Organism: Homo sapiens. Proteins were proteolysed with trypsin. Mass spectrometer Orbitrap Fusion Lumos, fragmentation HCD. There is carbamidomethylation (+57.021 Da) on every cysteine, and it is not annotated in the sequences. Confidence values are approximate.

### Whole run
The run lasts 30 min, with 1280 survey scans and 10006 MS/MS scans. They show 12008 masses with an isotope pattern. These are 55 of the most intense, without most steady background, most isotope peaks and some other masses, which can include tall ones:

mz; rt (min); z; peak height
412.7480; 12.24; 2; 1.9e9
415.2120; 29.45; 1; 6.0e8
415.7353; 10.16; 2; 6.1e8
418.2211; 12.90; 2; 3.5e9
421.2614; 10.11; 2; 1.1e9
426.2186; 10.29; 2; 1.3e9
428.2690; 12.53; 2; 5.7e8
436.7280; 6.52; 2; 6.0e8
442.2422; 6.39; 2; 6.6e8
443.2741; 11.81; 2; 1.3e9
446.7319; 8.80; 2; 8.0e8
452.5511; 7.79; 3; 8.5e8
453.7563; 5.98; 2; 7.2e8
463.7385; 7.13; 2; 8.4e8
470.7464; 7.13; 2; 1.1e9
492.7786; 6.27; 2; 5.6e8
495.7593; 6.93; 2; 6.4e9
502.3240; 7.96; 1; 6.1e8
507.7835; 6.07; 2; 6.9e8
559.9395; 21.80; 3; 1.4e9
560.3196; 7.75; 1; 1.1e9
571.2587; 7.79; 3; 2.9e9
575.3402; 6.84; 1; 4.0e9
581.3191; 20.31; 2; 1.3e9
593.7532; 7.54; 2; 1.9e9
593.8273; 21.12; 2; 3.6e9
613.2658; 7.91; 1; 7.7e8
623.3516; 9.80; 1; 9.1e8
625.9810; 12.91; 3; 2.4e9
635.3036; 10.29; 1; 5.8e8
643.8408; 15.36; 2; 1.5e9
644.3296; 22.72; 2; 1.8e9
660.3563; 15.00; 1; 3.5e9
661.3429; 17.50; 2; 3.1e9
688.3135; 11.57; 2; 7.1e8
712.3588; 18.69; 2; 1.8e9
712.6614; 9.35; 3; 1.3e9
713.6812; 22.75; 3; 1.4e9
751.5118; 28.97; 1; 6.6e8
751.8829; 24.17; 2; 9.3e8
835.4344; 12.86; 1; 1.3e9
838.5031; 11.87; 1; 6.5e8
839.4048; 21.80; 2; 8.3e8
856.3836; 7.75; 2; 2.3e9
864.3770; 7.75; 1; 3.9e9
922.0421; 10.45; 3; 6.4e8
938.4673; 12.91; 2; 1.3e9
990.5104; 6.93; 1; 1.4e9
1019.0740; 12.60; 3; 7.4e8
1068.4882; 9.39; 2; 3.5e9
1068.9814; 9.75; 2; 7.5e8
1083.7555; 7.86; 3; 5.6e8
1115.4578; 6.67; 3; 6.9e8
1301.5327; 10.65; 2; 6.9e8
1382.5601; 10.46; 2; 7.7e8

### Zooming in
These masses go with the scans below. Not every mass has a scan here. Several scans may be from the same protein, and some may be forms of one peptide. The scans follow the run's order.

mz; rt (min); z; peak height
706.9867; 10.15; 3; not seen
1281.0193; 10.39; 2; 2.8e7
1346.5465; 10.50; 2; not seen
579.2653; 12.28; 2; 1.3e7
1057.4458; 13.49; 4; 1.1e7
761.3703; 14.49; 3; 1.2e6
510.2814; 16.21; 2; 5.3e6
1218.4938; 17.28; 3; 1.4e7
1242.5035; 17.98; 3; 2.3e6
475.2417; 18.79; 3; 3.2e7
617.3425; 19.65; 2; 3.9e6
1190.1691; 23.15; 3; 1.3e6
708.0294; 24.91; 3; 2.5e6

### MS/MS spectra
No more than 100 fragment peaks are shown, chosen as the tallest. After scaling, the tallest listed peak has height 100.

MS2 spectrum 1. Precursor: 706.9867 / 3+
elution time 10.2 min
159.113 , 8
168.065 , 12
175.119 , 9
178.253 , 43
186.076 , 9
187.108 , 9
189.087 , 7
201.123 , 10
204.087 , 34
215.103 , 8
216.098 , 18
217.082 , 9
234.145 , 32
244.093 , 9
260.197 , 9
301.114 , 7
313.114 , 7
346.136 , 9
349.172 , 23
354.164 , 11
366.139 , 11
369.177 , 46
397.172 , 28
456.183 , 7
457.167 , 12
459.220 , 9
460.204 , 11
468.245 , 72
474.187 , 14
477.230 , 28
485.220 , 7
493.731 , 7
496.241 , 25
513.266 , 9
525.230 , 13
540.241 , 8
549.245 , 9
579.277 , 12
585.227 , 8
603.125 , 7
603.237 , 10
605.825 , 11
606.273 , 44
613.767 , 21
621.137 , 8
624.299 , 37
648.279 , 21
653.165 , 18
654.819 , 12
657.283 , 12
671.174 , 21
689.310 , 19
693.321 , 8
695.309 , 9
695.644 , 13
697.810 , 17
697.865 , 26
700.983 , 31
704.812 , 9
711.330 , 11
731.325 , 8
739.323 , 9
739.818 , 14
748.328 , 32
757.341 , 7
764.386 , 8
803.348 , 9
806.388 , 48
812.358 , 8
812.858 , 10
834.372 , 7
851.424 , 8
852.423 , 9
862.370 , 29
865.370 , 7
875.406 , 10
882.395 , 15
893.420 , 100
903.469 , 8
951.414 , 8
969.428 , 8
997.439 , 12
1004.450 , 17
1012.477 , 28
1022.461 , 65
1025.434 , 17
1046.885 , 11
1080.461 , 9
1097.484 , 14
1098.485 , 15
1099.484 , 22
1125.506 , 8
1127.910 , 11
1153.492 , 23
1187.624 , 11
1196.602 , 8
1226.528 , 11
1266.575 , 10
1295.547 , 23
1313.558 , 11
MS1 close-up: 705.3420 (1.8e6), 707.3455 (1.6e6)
Peptide: VDN[Ammonia-loss]ALQSGNSQESVTEQDSK (confidence 60%); alternatively VDNALQ[Ammonia-loss]SGNSQESVTEQDSK (confidence 15%)
The doubt is over which residue is modified.
Protein: Immunoglobulin kappa light chain (P0DOX7) (or a close relative), if the peptide is right
Peak labels (best match): 187.108: a2 | 189.087: int. ES-28 | 201.123: int. VT | 215.103: b2 | 216.098: int. QS | 217.082: int. ES | 234.145: y2 | 244.093: int. QD | 346.136: int. SGNS | 349.172: y3 | 354.164: y6^2 | 397.172: int. DN[Ammonia-loss]AL | 459.220: y4-18 | 460.204: y4-17 | 468.245: a5 | 477.230: y4 | 496.241: b5 | 606.273: y5 | 624.299: b6 | 689.310: y6-18 | 693.321: b7-18 | 700.983: prec-18^3 | 704.812: y13^2 | 711.330: b7 | 739.323: y14-18^2 | 739.818: y14-17^2 | 748.328: y14^2 | 803.348: y15-18^2 | 806.388: y7 | 812.358: y15^2 | 812.858: y15^2 isotope | 865.370: b9-17 | 875.406: y8-18 | 882.395: b9 | 893.420: y8 | 951.414: b10-18 | 969.428: b10 | 1004.450: y9-18 | 1022.461: y9 | 1080.461: b11-17 | 1097.484: b11 | 1098.485: b11 isotope | 1226.528: b12 | 1295.547: b13-18 | 1313.558: b13

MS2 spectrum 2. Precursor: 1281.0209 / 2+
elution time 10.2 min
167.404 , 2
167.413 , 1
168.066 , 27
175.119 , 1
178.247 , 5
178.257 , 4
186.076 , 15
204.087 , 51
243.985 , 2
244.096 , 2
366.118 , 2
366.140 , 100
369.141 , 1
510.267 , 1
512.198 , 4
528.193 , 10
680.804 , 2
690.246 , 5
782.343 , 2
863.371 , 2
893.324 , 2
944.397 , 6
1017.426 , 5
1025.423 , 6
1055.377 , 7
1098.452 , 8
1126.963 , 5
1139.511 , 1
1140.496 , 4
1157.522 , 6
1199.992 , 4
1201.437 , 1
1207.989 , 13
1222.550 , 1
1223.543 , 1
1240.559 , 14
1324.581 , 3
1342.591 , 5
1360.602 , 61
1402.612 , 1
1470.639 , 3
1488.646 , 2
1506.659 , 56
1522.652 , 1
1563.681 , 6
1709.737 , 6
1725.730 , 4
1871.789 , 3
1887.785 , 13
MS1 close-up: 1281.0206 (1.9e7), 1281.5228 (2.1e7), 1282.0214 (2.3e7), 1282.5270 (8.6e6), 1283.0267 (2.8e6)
Peptide: EEQYNSTFR with an N-glycan of about 1388 Da, composition not settled (confidence 90%)
Protein: Immunoglobulin heavy constant gamma 3 (IGHG3, P01860)
Peak labels: 168.066: oxonium HexNAc-2H2O | 175.119: y1 | 186.076: oxonium HexNAc-H2O | 204.087: oxonium HexNAc | 366.140: oxonium HexHexNAc | 369.141: b3-18 | 510.267: y4 | 512.198: oxonium HexHexNAcFuc | 528.193: oxonium Hex2HexNAc | 863.371: Y2+Fuc^2 | 1522.652: Y1+Fuc | 1725.730: Y2+Fuc

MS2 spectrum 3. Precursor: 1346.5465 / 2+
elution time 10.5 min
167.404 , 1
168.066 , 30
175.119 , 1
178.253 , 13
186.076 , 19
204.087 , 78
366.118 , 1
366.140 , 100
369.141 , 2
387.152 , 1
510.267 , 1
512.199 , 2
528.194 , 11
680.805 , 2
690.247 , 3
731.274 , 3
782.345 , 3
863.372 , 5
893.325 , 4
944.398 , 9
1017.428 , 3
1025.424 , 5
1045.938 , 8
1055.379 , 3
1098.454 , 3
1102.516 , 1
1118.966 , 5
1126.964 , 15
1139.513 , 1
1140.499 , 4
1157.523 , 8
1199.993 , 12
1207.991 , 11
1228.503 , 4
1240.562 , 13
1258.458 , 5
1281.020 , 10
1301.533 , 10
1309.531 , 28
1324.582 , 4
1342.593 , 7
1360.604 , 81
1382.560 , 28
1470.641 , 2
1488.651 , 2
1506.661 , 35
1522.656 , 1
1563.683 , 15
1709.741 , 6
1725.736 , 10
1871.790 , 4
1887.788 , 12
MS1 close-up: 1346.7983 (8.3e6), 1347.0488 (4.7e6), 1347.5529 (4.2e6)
Peptide: EEQFNSTFR with an N-glycan of about 1534 Da, composition not settled, taking the precursor as the M+1 isotope peak (confidence 90%)
Protein: Immunoglobulin heavy constant gamma 2 (IGHG2, P01859)
Peak labels: 168.066: oxonium HexNAc-2H2O | 175.119: y1 | 186.076: oxonium HexNAc-H2O | 204.087: oxonium HexNAc | 366.140: oxonium HexHexNAc | 369.141: b3-18 | 387.152: b3 | 510.267: y4 | 512.199: oxonium HexHexNAcFuc | 528.194: oxonium Hex2HexNAc | 680.805: Y1^2 | 782.345: Y2^2 | 863.372: Y3^2 | 944.398: Y4^2 | 1025.424: Y5^2 | 1157.523: Y0 | 1360.604: Y1 | 1506.661: Y1+Fuc | 1563.683: Y2 | 1709.741: Y2+Fuc | 1725.736: Y3 | 1887.788: Y4

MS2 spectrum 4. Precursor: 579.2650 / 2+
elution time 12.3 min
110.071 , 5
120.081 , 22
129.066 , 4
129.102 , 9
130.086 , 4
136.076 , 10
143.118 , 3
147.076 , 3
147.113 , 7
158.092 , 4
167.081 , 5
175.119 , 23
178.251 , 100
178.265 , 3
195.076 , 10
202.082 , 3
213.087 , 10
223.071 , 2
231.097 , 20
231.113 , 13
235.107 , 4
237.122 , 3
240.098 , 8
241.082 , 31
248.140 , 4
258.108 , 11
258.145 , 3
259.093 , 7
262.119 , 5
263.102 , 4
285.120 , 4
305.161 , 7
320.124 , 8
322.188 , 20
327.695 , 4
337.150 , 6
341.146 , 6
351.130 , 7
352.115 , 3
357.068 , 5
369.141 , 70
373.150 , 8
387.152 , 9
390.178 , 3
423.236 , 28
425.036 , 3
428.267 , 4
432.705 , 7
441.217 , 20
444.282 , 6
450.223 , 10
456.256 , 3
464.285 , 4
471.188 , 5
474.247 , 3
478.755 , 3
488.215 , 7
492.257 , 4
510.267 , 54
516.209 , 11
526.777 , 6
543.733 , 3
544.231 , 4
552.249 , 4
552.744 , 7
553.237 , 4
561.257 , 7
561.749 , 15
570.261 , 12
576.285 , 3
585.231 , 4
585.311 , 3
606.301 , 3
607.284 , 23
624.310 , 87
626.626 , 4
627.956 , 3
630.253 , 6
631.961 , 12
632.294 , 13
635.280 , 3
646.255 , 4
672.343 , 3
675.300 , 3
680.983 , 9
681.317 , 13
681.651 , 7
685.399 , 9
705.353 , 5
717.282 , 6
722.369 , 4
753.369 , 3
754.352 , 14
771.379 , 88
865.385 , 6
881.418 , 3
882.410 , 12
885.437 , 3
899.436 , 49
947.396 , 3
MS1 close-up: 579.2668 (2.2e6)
Peptide: EEQFNSTFR (confidence 99%)
Protein: Immunoglobulin heavy constant gamma 2 (IGHG2, P01859)
Peak labels: 120.081: imm(F) | 158.092: y1-17 | 175.119: y1 | 202.082: int. NS | 231.097: a2 | 240.098: int. EQ-18 | 241.082: b2-18 | 258.108: int. EQ | 259.093: b2 | 262.119: int. FN | 305.161: y2-17 | 322.188: y2 | 369.141: b3-18 | 387.152: b3 | 390.178: int. QFN | 423.236: y3 | 441.217: y7-18^2 | 450.223: y7^2 | 492.257: y4-18 | 510.267: y4 | 516.209: b4-18 | 570.261: prec-18^2 | 606.301: y5-18 | 607.284: y5-17 | 624.310: y5 | 630.253: b5-18 | 717.282: b6-18 | 753.369: y6-18 | 754.352: y6-17 | 771.379: y6 | 882.410: y7-17 | 899.436: y7

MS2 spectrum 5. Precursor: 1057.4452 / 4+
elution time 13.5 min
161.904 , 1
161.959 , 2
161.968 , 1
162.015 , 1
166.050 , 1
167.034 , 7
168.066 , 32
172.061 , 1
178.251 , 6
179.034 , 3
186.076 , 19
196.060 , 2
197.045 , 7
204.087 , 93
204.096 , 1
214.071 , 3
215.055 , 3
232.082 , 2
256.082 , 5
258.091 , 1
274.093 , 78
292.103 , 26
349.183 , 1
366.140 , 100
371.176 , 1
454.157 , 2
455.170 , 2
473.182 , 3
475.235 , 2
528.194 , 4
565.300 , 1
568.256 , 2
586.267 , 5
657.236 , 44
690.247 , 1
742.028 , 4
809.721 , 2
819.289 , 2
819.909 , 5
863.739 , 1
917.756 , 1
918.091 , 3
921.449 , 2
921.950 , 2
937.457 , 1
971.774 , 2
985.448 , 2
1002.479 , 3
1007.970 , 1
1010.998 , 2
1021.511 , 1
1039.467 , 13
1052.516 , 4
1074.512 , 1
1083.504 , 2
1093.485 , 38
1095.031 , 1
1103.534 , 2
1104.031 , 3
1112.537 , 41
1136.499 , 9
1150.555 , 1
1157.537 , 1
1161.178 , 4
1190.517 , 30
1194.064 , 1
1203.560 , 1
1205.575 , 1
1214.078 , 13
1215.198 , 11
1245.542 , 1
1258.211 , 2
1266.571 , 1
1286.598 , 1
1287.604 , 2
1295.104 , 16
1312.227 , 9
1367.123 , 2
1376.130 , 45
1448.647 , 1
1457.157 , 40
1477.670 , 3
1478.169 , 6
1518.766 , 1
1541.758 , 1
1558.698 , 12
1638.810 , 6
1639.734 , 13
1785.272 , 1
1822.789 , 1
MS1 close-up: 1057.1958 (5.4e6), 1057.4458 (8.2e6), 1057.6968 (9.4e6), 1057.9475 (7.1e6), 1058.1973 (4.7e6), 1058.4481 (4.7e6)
Peptide: IPCSQPPQIEHGTIN[Glycan:HexNAc4Hex5NeuAc2]SSR isolated at M+1 (confidence 90%)
Protein: Complement factor H (CFH, P08603)
Peak labels: 168.066: oxonium HexNAc-2H2O | 186.076: oxonium HexNAc-H2O | 204.087: oxonium HexNAc | 258.091: int. PC | 274.093: oxonium NeuAc-H2O | 292.103: oxonium NeuAc | 349.183: y3 | 366.140: oxonium HexHexNAc | 371.176: b3 | 473.182: int. PCSQ | 528.194: oxonium Hex2HexNAc | 565.300: int. PPQIE | 568.256: b5-18 | 586.267: b5 | 657.236: oxonium HexHexNAcNeuAc | 742.028: Y1^3 | 809.721: Y2^3 | 863.739: Y3^3 | 917.756: Y4^3 | 918.091: Y4^3 isotope | 971.774: Y5^3 | 1010.998: Y0^2 | 1021.511: b9 | 1112.537: Y1^2 | 1150.555: b10 | 1214.078: Y2^2 | 1287.604: b11 | 1295.104: Y3^2 | 1376.130: Y4^2 | 1457.157: Y5^2 | 1541.758: b14-17

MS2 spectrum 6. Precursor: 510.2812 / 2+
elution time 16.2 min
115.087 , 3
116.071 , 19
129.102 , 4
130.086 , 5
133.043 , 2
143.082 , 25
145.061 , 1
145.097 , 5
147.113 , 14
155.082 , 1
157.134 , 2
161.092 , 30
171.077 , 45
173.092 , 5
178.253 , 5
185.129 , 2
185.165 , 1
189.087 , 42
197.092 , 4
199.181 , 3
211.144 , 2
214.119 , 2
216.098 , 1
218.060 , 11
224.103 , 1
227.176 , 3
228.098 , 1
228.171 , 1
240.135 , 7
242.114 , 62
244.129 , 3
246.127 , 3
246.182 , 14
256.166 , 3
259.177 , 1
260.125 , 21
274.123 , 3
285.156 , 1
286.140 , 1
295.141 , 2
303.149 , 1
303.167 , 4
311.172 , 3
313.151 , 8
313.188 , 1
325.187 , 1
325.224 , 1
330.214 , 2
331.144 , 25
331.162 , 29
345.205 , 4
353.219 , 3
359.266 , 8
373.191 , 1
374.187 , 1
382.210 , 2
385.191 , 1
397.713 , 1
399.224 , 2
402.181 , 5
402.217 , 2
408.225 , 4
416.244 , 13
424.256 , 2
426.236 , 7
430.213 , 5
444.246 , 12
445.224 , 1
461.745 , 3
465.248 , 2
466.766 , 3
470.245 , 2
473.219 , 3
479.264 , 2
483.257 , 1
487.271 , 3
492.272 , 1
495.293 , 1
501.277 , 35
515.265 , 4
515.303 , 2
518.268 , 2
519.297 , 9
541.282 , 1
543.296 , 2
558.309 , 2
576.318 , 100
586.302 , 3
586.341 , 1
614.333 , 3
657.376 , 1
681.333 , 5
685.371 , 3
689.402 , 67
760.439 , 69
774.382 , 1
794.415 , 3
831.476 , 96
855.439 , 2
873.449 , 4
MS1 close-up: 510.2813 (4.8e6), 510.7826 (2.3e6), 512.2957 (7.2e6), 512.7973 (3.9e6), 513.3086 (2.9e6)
Peptide: STAALGCLVK (confidence 99%)
Protein: Immunoglobulin heavy constant gamma 2 (IGHG2, P01859) (or a close relative)
Peak labels: 115.087: int. AA-28 | 129.102: y1-18 | 130.086: y1-17 | 133.043: imm(C(cam)) | 143.082: int. AA | 145.097: int. TA-28 | 147.113: y1 | 155.082: int. TA-18 | 157.134: int. AL-28 | 161.092: a2 | 171.077: b2-18 | 173.092: int. TA | 185.129: int. AL | 189.087: b2 | 218.060: int. GC | 228.171: y2-18 | 242.114: b3-18 | 244.129: int. TAA | 246.127: int. CL-28 | 246.182: y2 | 256.166: int. AAL | 260.125: b3 | 274.123: int. CL | 303.167: a4 | 313.151: b4-18 | 313.188: int. AALG | 331.144: int. LGC | 331.162: b4 | 345.205: y6^2 | 359.266: y3 | 373.191: int. CLV | 402.181: int. ALGC | 416.244: y8^2 | 426.236: b5-18 | 430.213: int. GCLV | 444.246: b5 | 466.766: y9^2 | 483.257: b6-18 | 519.297: y4 | 576.318: y5 | 689.402: y6 | 760.439: y7 | 774.382: b8 | 831.476: y8 | 855.439: b9-18 | 873.449: b9

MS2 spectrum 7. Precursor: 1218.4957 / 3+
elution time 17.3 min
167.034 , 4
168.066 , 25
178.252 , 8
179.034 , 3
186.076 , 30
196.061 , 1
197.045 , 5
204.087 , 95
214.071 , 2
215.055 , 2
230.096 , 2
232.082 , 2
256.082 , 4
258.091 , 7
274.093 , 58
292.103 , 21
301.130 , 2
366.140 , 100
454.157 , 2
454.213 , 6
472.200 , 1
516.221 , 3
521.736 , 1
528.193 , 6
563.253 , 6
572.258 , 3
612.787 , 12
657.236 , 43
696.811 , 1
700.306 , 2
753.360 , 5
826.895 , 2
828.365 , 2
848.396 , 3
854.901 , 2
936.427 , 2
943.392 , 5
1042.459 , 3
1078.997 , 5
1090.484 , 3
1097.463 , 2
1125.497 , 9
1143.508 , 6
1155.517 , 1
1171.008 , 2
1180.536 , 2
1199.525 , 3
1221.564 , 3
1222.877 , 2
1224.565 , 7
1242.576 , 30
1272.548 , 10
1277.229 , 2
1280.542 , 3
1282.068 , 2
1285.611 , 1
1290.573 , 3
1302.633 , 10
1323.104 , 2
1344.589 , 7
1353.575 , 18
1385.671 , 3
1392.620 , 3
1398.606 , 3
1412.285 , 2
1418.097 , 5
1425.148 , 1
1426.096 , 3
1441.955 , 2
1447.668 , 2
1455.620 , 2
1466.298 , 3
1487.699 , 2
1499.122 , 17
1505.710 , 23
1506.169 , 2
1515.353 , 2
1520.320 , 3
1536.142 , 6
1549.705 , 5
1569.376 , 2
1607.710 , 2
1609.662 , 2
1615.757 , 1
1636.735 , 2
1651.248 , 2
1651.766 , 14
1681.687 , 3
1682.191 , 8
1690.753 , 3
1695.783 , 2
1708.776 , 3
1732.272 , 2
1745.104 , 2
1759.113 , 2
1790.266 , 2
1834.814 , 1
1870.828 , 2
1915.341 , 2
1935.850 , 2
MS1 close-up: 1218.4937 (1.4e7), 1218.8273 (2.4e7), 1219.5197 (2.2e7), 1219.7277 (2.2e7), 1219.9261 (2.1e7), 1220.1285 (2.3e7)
Peptide: unassigned

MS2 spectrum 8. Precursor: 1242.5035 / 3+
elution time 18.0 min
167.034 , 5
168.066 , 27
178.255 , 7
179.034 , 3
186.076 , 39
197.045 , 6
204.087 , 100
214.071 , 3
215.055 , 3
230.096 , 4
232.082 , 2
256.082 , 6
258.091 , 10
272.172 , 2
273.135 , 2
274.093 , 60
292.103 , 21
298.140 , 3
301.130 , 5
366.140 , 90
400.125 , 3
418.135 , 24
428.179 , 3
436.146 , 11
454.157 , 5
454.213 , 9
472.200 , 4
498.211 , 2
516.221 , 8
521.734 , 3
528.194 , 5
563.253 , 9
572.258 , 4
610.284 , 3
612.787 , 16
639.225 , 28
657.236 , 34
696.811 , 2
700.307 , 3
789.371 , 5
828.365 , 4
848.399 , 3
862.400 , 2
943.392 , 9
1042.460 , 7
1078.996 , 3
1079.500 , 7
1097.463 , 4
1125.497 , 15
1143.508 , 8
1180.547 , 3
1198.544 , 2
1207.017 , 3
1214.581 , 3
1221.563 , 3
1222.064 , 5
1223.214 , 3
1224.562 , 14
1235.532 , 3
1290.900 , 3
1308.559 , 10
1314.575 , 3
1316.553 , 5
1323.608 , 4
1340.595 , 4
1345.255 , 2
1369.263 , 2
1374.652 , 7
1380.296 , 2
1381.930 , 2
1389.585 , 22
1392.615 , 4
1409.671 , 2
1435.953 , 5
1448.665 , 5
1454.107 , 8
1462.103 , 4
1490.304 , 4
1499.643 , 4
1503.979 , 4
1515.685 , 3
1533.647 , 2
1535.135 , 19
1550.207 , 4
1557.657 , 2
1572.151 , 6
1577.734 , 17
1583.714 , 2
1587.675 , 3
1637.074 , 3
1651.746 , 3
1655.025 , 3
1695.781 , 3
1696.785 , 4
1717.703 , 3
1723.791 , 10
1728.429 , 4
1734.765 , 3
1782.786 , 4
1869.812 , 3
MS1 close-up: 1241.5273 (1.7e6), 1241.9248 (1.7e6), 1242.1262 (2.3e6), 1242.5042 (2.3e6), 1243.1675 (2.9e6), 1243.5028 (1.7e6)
Peptide: unknown

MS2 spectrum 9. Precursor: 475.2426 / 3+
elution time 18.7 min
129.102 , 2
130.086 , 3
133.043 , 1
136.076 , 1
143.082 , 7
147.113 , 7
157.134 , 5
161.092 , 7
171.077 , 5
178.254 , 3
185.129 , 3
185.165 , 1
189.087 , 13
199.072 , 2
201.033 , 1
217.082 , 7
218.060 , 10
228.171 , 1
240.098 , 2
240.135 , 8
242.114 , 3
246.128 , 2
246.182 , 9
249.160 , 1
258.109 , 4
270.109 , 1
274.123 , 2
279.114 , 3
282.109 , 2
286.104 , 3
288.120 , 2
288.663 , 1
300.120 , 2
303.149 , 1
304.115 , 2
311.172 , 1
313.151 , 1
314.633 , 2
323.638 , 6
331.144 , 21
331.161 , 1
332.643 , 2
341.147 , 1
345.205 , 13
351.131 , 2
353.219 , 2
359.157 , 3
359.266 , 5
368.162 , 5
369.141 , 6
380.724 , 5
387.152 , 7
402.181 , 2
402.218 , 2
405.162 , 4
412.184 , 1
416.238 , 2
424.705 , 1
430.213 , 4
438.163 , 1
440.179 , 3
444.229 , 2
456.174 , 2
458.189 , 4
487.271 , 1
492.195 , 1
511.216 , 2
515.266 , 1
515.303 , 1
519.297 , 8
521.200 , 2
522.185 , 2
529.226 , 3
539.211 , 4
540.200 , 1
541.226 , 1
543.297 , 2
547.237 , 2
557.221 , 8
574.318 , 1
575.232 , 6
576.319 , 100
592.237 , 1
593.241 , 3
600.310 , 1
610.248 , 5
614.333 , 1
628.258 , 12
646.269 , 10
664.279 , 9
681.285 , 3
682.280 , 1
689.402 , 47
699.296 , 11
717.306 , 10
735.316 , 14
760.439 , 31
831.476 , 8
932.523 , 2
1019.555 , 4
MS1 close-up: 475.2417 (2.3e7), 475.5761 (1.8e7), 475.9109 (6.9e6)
Compared with scan 6, the neutral mass is about 404.16 Da heavier. Shared peaks include that scan's y3, y4, y5, y6, y6^2, y7, y8 and y8^2. Shifted by that mass: that scan's b3 to 664.279 (b7 here), b4 to 735.316 (b8 here).
Peptide: STSESTAALGCLVK (confidence 99%)
Protein: Immunoglobulin heavy constant gamma 2 (IGHG2, P01859) (or a close relative)
Peak labels: 129.102: y1-18 | 130.086: y1-17 | 133.043: imm(C(cam)) | 143.082: int. AA | 147.113: y1 | 157.134: int. AL-28 | 161.092: a2 | 171.077: b2-18 | 185.129: int. AL | 189.087: b2 | 199.072: int. SE-18 | 217.082: int. SE | 218.060: int. GC | 228.171: y2-18 | 246.128: int. CL-28 | 246.182: y2 | 258.109: b3-18 | 274.123: int. CL | 286.104: int. SES-18 | 288.663: y5^2 | 304.115: int. SES | 331.144: int. LGC | 331.161: int. STAA | 345.205: y6^2 | 359.266: y3 | 380.724: y7^2 | 387.152: b4-18 | 402.181: int. ALGC | 405.162: b4 | 416.238: y8^2 | 430.213: int. GCLV | 444.229: int. LGCL | 492.195: b5 | 519.297: y4 | 575.232: b6-18 | 576.319: y5 | 593.241: b6 | 646.269: b7-18 | 664.279: b7 | 689.402: y6 | 717.306: b8-18 | 735.316: b8 | 760.439: y7 | 831.476: y8 | 932.523: y9 | 1019.555: y10

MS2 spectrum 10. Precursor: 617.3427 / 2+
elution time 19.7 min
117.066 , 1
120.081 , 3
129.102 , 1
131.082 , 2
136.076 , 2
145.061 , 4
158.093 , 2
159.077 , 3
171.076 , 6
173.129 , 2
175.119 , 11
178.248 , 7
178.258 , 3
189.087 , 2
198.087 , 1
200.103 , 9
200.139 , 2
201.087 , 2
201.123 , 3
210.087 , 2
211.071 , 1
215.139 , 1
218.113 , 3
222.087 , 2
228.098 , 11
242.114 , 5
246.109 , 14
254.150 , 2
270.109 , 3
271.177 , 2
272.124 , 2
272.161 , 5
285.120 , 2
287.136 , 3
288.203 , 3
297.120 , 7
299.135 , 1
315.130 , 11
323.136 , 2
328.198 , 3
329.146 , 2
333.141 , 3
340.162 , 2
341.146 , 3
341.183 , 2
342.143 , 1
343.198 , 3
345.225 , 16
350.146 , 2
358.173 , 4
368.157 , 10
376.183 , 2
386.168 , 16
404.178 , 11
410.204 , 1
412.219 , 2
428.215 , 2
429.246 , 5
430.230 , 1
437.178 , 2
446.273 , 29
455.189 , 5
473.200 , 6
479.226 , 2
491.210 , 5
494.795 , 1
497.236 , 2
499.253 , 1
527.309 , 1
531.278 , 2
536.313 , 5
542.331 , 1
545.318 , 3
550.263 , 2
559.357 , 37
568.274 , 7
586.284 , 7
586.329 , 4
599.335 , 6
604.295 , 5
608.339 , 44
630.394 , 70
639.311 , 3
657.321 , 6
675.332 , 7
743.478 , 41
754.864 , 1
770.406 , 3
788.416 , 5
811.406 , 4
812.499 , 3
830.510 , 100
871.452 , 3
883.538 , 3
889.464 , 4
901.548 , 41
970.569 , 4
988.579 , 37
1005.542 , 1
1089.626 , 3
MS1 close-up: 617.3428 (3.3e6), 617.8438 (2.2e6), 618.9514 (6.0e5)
Peptide: no confident match

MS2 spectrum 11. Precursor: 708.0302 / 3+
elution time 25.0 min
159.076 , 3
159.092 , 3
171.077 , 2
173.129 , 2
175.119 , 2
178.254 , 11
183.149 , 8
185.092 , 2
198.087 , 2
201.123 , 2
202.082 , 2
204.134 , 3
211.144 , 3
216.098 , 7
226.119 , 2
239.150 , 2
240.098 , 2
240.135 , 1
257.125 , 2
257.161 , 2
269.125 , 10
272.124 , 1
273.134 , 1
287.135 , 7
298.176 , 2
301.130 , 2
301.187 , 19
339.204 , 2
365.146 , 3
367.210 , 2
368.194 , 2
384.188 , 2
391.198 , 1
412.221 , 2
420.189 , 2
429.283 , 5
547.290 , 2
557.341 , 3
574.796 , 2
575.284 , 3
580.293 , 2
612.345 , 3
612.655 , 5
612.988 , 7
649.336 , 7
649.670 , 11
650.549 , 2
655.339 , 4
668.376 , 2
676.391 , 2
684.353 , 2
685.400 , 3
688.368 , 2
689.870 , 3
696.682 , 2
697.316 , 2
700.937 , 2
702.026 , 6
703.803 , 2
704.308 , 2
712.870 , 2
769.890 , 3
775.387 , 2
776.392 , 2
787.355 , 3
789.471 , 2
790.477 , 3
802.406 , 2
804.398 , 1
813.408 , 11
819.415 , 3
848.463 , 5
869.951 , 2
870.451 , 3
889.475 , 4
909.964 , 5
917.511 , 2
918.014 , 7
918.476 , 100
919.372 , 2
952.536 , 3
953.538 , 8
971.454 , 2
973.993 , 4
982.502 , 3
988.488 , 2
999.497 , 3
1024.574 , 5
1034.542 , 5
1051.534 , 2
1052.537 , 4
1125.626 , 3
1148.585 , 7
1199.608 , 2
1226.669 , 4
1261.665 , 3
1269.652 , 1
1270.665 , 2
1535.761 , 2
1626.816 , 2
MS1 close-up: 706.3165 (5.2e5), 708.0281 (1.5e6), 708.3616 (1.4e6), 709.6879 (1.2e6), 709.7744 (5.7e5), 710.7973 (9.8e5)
Peptide: ASQSINTW[Oxidation]LAWYQQKPGK (confidence 65%)
Protein: Immunoglobulin kappa light chain (P0DOX7), if the peptide is right
Peak labels: 159.076: b2 | 159.092: imm(W) | 173.129: int. SI-28 | 198.087: int. SQ-18 | 201.123: int. SI | 204.134: y2 | 216.098: int. SQ | 257.125: int. QQ | 257.161: int. QK | 269.125: b3-18 | 287.135: b3 | 301.187: y3 | 420.189: int. YQQ | 429.283: y4 | 557.341: y5 | 612.655: y15^3 | 612.988: y15^3 isotope | 655.339: y16^3 | 668.376: y6-17 | 684.353: y17^3 | 685.400: y6 | 702.026: prec-18^3 | 848.463: y7 | 909.964: y15-17^2 | 918.476: y15^2 | 973.993: y16-17^2 | 982.502: y16^2 | 988.488: b17^2 | 999.497: b9-18 | 1034.542: y8

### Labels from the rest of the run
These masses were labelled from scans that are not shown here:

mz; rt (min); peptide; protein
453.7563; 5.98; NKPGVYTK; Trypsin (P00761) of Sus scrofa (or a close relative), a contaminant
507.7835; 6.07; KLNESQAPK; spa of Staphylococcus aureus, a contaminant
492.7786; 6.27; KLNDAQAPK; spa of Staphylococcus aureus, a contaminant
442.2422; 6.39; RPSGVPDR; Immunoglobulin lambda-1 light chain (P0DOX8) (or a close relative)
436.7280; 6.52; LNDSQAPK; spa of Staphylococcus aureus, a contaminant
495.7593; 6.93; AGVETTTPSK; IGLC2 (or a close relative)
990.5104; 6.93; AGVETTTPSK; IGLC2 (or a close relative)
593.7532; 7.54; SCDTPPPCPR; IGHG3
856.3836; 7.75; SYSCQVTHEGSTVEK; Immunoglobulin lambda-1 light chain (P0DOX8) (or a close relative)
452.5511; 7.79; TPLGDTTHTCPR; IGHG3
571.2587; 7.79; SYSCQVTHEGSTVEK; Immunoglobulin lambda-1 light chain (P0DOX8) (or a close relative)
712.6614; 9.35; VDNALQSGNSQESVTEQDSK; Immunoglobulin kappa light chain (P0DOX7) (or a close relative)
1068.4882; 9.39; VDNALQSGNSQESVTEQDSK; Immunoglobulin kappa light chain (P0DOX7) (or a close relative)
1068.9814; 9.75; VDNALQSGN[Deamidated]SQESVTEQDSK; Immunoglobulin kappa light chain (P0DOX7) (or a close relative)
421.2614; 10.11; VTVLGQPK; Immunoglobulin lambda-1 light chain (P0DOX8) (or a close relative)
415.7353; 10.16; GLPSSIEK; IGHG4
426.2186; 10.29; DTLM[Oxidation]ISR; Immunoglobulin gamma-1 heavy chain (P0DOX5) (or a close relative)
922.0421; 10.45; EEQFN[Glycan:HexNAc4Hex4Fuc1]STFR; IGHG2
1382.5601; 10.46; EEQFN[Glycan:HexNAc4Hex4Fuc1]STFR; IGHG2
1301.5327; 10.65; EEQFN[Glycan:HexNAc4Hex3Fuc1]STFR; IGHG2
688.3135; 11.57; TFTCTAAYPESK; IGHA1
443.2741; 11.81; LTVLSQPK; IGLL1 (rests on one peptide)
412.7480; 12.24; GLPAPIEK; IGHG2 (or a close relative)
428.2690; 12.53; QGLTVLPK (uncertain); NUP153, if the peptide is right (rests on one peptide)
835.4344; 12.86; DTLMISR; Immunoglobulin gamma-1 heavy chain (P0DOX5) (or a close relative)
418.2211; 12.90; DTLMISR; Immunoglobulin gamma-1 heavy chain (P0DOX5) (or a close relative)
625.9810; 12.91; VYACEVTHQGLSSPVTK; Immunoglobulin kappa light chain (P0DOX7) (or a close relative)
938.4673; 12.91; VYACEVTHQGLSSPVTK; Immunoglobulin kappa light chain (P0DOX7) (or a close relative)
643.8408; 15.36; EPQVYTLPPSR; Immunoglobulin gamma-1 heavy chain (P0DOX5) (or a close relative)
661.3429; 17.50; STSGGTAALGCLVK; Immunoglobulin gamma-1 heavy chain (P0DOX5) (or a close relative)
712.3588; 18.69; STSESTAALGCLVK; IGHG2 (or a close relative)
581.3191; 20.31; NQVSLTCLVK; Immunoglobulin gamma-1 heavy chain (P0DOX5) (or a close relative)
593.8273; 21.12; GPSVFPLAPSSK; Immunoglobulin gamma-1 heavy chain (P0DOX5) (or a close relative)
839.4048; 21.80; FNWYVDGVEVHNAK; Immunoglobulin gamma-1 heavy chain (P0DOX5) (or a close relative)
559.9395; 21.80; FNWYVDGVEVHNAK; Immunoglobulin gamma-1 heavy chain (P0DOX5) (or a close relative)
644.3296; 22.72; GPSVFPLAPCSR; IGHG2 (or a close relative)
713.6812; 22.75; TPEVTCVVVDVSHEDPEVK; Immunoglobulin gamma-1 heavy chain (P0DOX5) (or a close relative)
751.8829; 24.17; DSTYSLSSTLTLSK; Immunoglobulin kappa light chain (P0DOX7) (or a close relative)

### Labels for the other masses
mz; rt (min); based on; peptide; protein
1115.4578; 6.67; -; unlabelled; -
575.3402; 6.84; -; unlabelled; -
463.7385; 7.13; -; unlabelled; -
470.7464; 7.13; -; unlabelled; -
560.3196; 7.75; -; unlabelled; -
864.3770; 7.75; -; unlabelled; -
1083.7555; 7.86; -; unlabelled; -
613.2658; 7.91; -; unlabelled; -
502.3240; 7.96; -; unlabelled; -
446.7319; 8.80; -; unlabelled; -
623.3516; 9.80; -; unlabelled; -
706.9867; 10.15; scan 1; VDN[Ammonia-loss]ALQSGNSQESVTEQDSK (uncertain); Immunoglobulin kappa light chain (P0DOX7) (or a close relative), if the peptide is right
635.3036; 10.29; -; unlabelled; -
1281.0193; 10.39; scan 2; EEQYNSTFR plus an N-glycan near 1388 Da; its composition is open; IGHG3
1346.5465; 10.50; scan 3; EEQFNSTFR plus an N-glycan near 1534 Da; its composition is open, taking the precursor as the M+1 isotope peak; IGHG2
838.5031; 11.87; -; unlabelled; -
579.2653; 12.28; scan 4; EEQFNSTFR; IGHG2
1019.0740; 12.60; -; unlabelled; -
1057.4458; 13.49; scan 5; IPCSQPPQIEHGTIN[Glycan:HexNAc4Hex5NeuAc2]SSR isolated at M+1; CFH
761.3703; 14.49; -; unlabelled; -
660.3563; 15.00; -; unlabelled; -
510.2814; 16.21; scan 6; STAALGCLVK; IGHG2 (or a close relative)
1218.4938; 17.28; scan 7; unlabelled; -
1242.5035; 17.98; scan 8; unlabelled; -
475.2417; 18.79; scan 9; STSESTAALGCLVK; IGHG2 (or a close relative)
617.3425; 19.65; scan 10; unlabelled; -
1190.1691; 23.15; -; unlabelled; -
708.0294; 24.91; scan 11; ASQSINTW[Oxidation]LAWYQQKPGK (uncertain); Immunoglobulin kappa light chain (P0DOX7), if the peptide is right
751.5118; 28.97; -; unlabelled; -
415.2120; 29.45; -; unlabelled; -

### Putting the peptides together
- Scans 3, 4, 6 and 9: 3 peptides of Immunoglobulin heavy constant gamma 2 (IGHG2, P01859). These scans cover residues 17-30 and 172-180 of its 395 residues. 2 of the peptides could also come from a close relative.